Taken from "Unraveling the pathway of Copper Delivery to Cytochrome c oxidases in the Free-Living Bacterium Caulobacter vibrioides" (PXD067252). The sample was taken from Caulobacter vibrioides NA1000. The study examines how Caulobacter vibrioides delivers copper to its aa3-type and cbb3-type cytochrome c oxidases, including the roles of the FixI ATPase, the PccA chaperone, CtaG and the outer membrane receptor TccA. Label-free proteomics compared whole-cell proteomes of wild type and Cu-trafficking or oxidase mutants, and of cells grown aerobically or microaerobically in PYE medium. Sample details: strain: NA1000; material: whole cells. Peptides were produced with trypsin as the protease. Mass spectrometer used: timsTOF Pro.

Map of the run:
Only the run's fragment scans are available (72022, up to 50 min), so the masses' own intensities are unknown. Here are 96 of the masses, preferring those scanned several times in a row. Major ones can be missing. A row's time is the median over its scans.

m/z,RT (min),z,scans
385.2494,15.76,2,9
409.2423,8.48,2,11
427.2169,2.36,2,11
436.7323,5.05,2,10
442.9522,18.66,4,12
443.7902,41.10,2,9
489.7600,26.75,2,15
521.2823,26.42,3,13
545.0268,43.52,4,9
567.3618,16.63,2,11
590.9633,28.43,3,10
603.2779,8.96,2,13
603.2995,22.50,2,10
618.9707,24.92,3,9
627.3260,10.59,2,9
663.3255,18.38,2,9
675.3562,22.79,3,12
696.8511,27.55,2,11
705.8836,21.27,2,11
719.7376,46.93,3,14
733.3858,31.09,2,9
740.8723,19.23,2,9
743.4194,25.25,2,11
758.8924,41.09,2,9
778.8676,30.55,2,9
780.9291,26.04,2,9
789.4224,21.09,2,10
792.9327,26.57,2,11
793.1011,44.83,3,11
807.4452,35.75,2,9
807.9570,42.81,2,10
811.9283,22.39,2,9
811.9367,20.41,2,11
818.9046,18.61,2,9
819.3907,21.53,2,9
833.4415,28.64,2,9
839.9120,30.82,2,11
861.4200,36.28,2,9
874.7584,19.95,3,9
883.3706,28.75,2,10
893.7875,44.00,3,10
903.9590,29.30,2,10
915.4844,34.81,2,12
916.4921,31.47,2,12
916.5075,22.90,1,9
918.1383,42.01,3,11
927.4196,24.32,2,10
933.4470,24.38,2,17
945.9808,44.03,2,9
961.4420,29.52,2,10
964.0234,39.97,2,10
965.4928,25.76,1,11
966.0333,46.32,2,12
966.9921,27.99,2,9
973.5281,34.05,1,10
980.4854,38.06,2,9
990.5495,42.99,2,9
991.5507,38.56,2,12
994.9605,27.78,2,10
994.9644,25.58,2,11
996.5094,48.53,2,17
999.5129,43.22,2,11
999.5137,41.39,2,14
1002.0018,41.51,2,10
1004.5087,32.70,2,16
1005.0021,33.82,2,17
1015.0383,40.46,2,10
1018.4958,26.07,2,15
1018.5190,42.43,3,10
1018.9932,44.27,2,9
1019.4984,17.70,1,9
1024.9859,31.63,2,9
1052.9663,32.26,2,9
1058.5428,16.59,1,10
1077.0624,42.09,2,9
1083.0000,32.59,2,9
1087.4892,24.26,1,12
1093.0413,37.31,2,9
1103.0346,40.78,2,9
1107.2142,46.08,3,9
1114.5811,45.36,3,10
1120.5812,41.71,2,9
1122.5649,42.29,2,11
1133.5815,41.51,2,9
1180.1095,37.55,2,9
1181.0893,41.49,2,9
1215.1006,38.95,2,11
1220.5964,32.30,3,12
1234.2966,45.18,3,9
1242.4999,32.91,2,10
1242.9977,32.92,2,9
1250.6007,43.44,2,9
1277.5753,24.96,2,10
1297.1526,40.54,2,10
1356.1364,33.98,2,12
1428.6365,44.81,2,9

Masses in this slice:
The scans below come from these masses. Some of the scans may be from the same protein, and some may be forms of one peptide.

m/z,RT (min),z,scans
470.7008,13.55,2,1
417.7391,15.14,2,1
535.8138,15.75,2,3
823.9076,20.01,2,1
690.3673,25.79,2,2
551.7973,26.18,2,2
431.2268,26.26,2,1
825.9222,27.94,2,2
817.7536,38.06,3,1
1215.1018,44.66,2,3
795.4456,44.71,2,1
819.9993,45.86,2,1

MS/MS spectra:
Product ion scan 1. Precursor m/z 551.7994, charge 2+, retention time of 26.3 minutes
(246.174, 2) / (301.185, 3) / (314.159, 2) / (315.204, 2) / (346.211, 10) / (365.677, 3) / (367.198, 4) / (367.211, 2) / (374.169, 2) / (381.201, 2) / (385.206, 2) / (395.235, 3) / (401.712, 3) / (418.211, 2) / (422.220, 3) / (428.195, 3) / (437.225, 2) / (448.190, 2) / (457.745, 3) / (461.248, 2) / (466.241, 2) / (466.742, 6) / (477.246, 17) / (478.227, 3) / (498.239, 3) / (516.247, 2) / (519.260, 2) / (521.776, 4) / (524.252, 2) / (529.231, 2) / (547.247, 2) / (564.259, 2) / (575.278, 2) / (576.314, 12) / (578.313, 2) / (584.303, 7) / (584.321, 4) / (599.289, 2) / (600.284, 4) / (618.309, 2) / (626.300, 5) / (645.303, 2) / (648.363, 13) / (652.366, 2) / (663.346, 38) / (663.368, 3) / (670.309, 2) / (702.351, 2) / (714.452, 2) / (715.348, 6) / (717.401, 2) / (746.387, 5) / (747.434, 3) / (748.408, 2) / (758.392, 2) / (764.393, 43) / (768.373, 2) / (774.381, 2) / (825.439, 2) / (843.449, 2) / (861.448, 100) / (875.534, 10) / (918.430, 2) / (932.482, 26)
Annotated peaks: {"y4": 346.211, "y5": 477.246, "y6": 576.314, "y7": 663.346, "y8": 764.393, "y9": 861.448, "y10": 932.482, "y10 2+": 466.742, "y8-H2O": 746.387, "y9-H2O 2+": 422.220, "internal-PTSV": 385.206, "internal-PTSVM": 516.247}
Candidates, best first:
1. AVAPTSVMGAAK (prob. 99%)
Source protein: UDP-N-acetylglucosamine 4,6-dehydratase/UDP-D-quinovosamine 4-dehydrogenase (CCNA_03316, A0A0H3CEK5)

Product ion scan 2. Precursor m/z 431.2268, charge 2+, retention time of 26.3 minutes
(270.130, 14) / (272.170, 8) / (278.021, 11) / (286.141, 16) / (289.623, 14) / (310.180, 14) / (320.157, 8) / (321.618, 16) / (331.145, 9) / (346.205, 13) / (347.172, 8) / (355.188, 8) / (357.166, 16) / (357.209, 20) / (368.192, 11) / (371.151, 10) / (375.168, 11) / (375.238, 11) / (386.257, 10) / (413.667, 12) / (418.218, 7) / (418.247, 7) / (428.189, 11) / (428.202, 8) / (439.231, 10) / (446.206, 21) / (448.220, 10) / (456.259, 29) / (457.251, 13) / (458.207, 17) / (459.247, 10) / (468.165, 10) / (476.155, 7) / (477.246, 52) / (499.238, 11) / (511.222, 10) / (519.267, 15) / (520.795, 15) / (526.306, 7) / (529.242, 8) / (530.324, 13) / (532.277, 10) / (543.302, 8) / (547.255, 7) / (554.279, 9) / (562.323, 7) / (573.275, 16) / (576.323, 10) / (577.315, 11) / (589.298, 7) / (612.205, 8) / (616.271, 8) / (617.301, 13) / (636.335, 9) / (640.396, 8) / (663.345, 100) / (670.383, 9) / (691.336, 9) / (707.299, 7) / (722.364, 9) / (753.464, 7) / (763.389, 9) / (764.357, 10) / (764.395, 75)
Relative to scan 1, this peptide measures about 241.15 Da lighter. The peaks in common include that scan's y4, y5, y6, y7 and y8.
Annotated peaks: {"y4": 346.205, "y5": 477.246, "y6": 576.323, "y7": 663.345, "y8": 764.395, "b3": 286.141, "b6": 573.275, "internal-MGAA": 331.145, "internal-SVMG": 375.168}
Candidates, best first:
1. PTSVMGAAK (prob. 99%)
Source protein: UDP-N-acetylglucosamine 4,6-dehydratase/UDP-D-quinovosamine 4-dehydrogenase (CCNA_03316, A0A0H3CEK5)

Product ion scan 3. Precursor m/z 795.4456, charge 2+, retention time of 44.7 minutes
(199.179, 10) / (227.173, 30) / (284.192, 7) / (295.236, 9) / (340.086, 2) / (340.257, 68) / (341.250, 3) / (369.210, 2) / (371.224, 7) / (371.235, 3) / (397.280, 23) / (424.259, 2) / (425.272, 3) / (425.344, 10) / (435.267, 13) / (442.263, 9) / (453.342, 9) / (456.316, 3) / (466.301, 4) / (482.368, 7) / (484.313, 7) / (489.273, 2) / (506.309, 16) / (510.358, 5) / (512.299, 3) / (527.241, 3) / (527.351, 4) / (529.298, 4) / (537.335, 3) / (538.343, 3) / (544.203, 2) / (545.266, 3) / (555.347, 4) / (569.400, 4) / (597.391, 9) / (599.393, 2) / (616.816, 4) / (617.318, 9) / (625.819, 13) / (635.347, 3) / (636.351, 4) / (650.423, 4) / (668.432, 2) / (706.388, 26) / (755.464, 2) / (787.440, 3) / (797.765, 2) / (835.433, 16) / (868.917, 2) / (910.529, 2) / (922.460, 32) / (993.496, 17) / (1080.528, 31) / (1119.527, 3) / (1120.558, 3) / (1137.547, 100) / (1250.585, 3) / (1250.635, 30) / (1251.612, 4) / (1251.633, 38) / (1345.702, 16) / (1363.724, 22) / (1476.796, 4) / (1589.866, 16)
Annotated peaks: {"y3": 435.267, "y4": 506.309, "y5": 635.347, "y6": 706.388, "y7": 835.433, "y8": 922.460, "y9": 993.496, "y10": 1080.528, "y11": 1137.547, "y12": 1250.635, "y12 2+": 625.819, "y13": 1363.724, "y14": 1476.796, "b2": 227.173, "b3": 340.257, "b4": 453.342, "b5": 510.358, "b6": 597.391, "b7": 668.432, "b8": 755.464, "y4-NH3": 489.273, "y11-H2O": 1119.527, "y12-H2O 2+": 616.816, "y13-H2O": 1345.702, "b7-H2O": 650.423, "a2": 199.179, "a4": 425.344, "a5": 482.368, "a6": 569.400, "internal-LIIG": 397.280, "y12 M+1": 1251.633}
Candidates, best first:
1. LLIIGSASEAEAFLR (prob. 99%)
Source protein: UDP-N-acetylglucosamine 4,6-dehydratase/UDP-D-quinovosamine 4-dehydrogenase (CCNA_03316, A0A0H3CEK5)

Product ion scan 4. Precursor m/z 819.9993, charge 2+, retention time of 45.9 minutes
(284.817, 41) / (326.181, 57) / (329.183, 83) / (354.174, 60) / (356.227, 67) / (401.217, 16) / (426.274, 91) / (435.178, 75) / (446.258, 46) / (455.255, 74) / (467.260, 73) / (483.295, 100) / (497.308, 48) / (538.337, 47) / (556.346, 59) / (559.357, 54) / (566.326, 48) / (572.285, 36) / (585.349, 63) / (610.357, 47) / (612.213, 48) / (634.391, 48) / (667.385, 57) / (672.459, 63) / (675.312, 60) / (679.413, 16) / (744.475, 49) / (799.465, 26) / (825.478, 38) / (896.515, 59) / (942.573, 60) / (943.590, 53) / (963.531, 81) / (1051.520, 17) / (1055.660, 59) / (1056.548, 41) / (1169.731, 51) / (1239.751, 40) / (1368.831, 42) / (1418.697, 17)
Annotated peaks: {"y5": 559.357, "y9": 942.573, "y10": 1055.660, "b4": 329.183, "b9": 825.478, "b10": 896.515, "b7-H2O": 566.326, "b8-H2O": 679.413}
Candidates, best first:
1. TVAGAALIQAALLSALR (prob. 90%)
Source protein: UDP-N-acetylglucosamine 4,6-dehydratase/UDP-D-quinovosamine 4-dehydrogenase (CCNA_03316, A0A0H3CEK5)

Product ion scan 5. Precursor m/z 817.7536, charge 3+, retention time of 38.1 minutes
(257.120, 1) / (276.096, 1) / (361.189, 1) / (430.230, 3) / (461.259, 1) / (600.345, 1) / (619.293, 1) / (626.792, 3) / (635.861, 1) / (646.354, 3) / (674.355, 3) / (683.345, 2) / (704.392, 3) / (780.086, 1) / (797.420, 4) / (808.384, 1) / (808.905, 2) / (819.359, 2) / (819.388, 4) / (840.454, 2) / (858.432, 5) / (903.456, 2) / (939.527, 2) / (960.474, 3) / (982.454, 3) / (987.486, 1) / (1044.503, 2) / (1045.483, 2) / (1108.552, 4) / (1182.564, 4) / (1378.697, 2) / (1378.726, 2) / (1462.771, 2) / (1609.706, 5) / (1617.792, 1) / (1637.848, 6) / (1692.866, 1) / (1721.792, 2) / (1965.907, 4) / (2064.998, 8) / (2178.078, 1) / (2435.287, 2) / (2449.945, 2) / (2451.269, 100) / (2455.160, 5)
Annotated peaks: {"y6": 646.354, "y8": 858.432, "y9": 987.486, "y10": 1044.503, "y12 2+": 626.792, "y13 2+": 683.345, "b8": 840.454, "b9": 939.527, "b11 2+": 600.345, "b12 2+": 635.861, "b13 2+": 704.392, "b15 2+": 797.420, "b17 2+": 903.456, "b9-H2O 2+": 461.259, "parent": 2451.269}
Candidates, best first:
1. DRLPITGSVFLAHGEPDATEGLR (prob. 90%)
Source protein: Metallo-beta-lactamase protein (CCNA_00854, A0A0H3C7Z2)
Likely co-fragmented peptide: MSGLVMLLPHGYEGQGPEHSSAR/3 at m/z 818.39, with b6 619.293, y16 1721.792, y19 2064.998, y20 2178.078

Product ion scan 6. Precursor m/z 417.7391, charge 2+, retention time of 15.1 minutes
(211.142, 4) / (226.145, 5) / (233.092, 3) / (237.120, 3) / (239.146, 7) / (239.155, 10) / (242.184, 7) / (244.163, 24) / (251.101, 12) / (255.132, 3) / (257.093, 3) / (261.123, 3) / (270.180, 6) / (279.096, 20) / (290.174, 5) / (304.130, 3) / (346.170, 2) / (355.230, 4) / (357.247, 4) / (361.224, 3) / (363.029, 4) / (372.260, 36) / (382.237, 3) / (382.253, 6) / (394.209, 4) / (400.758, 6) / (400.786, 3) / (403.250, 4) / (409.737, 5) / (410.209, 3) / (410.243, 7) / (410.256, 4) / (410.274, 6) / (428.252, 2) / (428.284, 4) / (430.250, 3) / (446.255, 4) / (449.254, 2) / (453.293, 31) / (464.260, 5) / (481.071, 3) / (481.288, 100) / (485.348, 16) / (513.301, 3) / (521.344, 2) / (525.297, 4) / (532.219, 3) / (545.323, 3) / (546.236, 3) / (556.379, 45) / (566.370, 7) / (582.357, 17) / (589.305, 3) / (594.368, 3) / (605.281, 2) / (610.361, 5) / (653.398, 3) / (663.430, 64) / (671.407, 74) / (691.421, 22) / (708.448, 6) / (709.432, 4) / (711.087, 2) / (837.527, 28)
Annotated peaks: {"y2": 244.163, "y3": 372.260, "y4": 485.348, "y5": 556.379, "y6": 671.407, "b2": 279.096, "y3-NH3": 355.230, "y5-NH3 2+": 270.180, "y6-H2O": 653.398, "a2": 251.101, "internal-ALKP": 410.274, "internal-DALK": 428.252}
Candidates, best first:
1. YDALKPK (prob. 99%)
Source protein: Molybdate-binding protein (CCNA_00331, A0A0H3C4A9)

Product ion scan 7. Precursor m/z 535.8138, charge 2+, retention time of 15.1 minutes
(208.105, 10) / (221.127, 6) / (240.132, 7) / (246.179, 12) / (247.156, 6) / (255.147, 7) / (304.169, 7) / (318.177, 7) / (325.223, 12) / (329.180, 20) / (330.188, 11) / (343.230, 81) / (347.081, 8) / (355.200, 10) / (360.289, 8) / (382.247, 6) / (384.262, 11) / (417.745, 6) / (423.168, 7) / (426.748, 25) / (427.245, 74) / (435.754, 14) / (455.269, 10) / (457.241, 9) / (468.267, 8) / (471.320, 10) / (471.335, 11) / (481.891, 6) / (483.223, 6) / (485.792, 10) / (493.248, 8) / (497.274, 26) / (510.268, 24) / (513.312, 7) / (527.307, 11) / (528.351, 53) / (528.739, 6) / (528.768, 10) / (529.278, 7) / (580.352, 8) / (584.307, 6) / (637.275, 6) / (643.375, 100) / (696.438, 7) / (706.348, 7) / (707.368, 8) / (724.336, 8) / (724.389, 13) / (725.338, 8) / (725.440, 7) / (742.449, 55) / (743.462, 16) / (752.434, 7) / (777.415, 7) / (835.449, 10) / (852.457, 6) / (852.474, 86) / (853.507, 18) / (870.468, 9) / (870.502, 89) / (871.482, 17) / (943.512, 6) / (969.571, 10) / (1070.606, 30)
Annotated peaks: none
Candidates, best first: no reliable match

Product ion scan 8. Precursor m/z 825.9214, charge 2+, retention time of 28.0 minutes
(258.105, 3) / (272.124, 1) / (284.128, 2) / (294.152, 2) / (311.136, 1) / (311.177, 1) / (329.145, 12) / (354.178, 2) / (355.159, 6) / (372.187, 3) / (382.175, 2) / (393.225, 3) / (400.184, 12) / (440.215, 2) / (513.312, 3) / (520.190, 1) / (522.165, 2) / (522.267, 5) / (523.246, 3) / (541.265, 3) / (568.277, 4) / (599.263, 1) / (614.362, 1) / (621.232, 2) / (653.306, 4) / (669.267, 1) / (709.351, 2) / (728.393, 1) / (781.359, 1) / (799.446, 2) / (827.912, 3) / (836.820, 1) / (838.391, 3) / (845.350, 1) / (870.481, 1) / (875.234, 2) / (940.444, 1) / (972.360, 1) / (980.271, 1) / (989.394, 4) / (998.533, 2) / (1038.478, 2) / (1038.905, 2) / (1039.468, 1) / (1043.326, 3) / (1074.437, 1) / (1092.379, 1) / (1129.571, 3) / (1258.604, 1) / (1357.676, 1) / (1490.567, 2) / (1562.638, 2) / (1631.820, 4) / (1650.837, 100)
Annotated peaks: {"y4": 513.312, "y5": 614.362, "y6": 728.393, "y7": 799.446, "y8": 870.481, "y10": 998.533, "y11": 1129.571, "y12": 1258.604, "y13": 1357.676, "b3": 294.152, "b4": 393.225, "b5": 522.267, "b6": 653.306, "b8": 781.359, "b8-H2O 2+": 382.175, "parent": 1650.837}
Candidates, best first:
1. HGVVEMGAAANTPQLR (prob. 90%)
Source protein: UDP-N-acetylglucosamine 4,6-dehydratase/UDP-D-quinovosamine 4-dehydrogenase (CCNA_03316, A0A0H3CEK5)

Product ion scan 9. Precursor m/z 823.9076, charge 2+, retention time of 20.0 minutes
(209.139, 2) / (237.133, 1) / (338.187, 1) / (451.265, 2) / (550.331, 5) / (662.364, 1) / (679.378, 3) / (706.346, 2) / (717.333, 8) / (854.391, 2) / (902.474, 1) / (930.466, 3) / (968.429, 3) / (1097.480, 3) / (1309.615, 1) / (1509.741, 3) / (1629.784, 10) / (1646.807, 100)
Annotated peaks: {"y6": 717.333, "y7": 854.391, "y8": 968.429, "y9": 1097.480, "y11": 1309.615, "y13": 1509.741, "b2": 237.133, "b3": 338.187, "b4": 451.265, "b5": 550.331, "b6": 679.378, "b8": 930.466, "a2": 209.139, "a8": 902.474, "parent": 1646.807}
Candidates, best first:
1. HVTLVENHPC(cam)EGVR (prob. 99%)
Source protein: UDP-N-acetylglucosamine 4,6-dehydratase/UDP-D-quinovosamine 4-dehydrogenase (CCNA_03316, A0A0H3CEK5)

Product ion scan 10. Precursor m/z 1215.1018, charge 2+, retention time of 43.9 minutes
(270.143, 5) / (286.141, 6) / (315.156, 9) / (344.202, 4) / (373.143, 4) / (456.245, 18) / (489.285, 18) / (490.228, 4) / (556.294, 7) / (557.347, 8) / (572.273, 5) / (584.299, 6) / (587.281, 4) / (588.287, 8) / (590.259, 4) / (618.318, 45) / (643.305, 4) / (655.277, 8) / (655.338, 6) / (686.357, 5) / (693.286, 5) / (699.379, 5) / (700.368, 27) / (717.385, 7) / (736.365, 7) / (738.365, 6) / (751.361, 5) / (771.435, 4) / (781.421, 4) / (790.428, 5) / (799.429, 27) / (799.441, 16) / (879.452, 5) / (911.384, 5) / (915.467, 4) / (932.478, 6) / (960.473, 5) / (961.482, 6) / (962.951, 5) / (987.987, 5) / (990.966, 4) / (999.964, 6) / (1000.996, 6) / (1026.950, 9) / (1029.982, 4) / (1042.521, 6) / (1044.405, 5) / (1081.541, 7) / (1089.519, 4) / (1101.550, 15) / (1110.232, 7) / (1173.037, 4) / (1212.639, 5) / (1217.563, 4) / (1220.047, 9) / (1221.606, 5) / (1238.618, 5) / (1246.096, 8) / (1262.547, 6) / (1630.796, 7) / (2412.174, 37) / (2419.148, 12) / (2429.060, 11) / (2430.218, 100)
Annotated peaks: {"y4": 489.285, "y5": 618.318, "y6": 717.385, "y8": 960.473, "y9": 1089.519, "y10": 1217.563, "y15": 1630.796, "b3": 286.141, "b5": 456.245, "b6": 587.281, "b7": 700.368, "b8": 799.441, "b11": 1042.521, "b13": 1212.639, "y6-H2O": 699.379, "b8-H2O": 781.421, "b12-H2O": 1081.541, "internal-VML": 344.202, "y8 M+1": 961.482}
Candidates, best first:
1. DLGAVMLVDAGGIQENEVESLNR (prob. 99%)
Source protein: Metallo-beta-lactamase protein (CCNA_00854, A0A0H3C7Z2)

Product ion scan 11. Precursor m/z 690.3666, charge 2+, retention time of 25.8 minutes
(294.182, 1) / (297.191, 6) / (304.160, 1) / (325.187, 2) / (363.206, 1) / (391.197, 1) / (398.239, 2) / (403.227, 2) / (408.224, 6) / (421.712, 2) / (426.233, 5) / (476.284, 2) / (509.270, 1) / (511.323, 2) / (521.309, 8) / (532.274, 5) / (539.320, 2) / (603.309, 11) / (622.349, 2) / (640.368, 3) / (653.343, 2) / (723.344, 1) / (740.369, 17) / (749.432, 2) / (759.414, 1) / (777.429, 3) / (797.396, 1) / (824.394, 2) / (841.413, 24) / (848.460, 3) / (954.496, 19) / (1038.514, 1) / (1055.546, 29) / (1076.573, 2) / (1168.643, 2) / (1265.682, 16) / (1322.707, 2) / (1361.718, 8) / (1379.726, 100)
Annotated peaks: {"y2": 304.160, "y3": 403.227, "y4": 532.274, "y5": 603.309, "y6": 740.369, "y7": 841.413, "y8": 954.496, "y9": 1055.546, "y10": 1168.643, "y11": 1265.682, "y12": 1322.707, "b4": 325.187, "b5": 426.233, "b6": 539.320, "b7": 640.368, "b8": 777.429, "b9": 848.460, "b11": 1076.573, "y6-NH3": 723.344, "y7-NH3": 824.394, "y9-NH3": 1038.514, "y12-NH3 2+": 653.343, "b5-H2O": 408.224, "b6-H2O": 521.309, "b7-H2O": 622.349, "b8-H2O": 759.414, "a4": 297.191, "a5": 398.239, "a6": 511.323, "a8": 749.432, "parent": 1379.726}
Candidates, best first:
1. GGPITLTHAEVER (prob. 99%)
Source protein: UDP-N-acetylglucosamine 4,6-dehydratase/UDP-D-quinovosamine 4-dehydrogenase (CCNA_03316, A0A0H3CEK5)

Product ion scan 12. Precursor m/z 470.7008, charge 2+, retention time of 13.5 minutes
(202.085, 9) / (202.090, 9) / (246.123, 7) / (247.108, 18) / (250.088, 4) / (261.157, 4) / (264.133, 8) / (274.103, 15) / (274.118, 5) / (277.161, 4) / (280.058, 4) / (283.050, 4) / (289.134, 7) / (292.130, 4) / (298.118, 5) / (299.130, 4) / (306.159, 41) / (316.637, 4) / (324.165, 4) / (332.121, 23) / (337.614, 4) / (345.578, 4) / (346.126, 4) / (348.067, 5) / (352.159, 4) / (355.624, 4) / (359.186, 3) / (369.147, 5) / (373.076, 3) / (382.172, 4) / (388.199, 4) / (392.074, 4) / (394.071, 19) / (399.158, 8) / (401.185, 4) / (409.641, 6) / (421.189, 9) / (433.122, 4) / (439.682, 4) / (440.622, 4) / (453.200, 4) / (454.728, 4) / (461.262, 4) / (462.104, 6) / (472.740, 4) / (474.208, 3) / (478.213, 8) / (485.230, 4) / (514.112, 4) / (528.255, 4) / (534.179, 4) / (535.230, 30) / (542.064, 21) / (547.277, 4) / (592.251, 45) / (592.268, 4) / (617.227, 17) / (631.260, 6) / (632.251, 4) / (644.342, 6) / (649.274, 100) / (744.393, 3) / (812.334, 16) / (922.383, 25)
Annotated peaks: {"y2": 306.159, "y3": 421.189, "y4": 478.213, "y5": 535.230, "y6": 592.251, "y7": 649.274, "y8": 812.334, "b2": 292.130, "y2-NH3": 289.134, "y7-H2O": 631.260, "y7-NH3": 632.251, "b2-H2O": 274.118, "b3-NH3": 332.121, "b7-H2O": 617.227, "a2": 264.133}
Candidates, best first:
1. QYGGGGDMR (prob. 99%)
Source protein: UDP-N-acetylglucosamine 4,6-dehydratase/UDP-D-quinovosamine 4-dehydrogenase (CCNA_03316, A0A0H3CEK5)

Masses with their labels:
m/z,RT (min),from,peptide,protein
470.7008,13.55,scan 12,QYGGGGDMR,"UDP-N-acetylglucosamine 4,6-dehydratase/UDP-D-quinovosamine 4-dehydrogenase (A0A0H3CEK5)"
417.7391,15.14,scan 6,YDALKPK,Molybdate-binding protein (A0A0H3C4A9)
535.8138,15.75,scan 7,not assigned,-
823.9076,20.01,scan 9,HVTLVENHPC(cam)EGVR,"UDP-N-acetylglucosamine 4,6-dehydratase/UDP-D-quinovosamine 4-dehydrogenase (A0A0H3CEK5)"
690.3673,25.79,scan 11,GGPITLTHAEVER,"UDP-N-acetylglucosamine 4,6-dehydratase/UDP-D-quinovosamine 4-dehydrogenase (A0A0H3CEK5)"
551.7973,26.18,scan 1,AVAPTSVMGAAK,"UDP-N-acetylglucosamine 4,6-dehydratase/UDP-D-quinovosamine 4-dehydrogenase (A0A0H3CEK5)"
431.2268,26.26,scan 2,PTSVMGAAK,"UDP-N-acetylglucosamine 4,6-dehydratase/UDP-D-quinovosamine 4-dehydrogenase (A0A0H3CEK5)"
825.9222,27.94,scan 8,HGVVEMGAAANTPQLR,"UDP-N-acetylglucosamine 4,6-dehydratase/UDP-D-quinovosamine 4-dehydrogenase (A0A0H3CEK5)"
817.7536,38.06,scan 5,DRLPITGSVFLAHGEPDATEGLR,Metallo-beta-lactamase protein (A0A0H3C7Z2)
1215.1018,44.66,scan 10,DLGAVMLVDAGGIQENEVESLNR,Metallo-beta-lactamase protein (A0A0H3C7Z2)
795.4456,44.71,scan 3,LLIIGSASEAEAFLR,"UDP-N-acetylglucosamine 4,6-dehydratase/UDP-D-quinovosamine 4-dehydrogenase (A0A0H3CEK5)"
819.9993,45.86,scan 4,TVAGAALIQAALLSALR,"UDP-N-acetylglucosamine 4,6-dehydratase/UDP-D-quinovosamine 4-dehydrogenase (A0A0H3CEK5)"

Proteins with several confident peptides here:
- Scans 1, 2, 3, 4, 8, 9, 11 and 12: 8 peptides of UDP-N-acetylglucosamine 4,6-dehydratase/UDP-D-quinovosamine 4-dehydrogenase (CCNA_03316, A0A0H3CEK5). These scans cover residues 98-114, 144-158, 243-258, 371-384, 413-424, 433-441 and 468-480 of its 627 residues.
- Scans 5 and 10: 2 peptides of Metallo-beta-lactamase protein (CCNA_00854, A0A0H3C7Z2). These scans cover residues 92-114 and 419-441 of its 530 residues.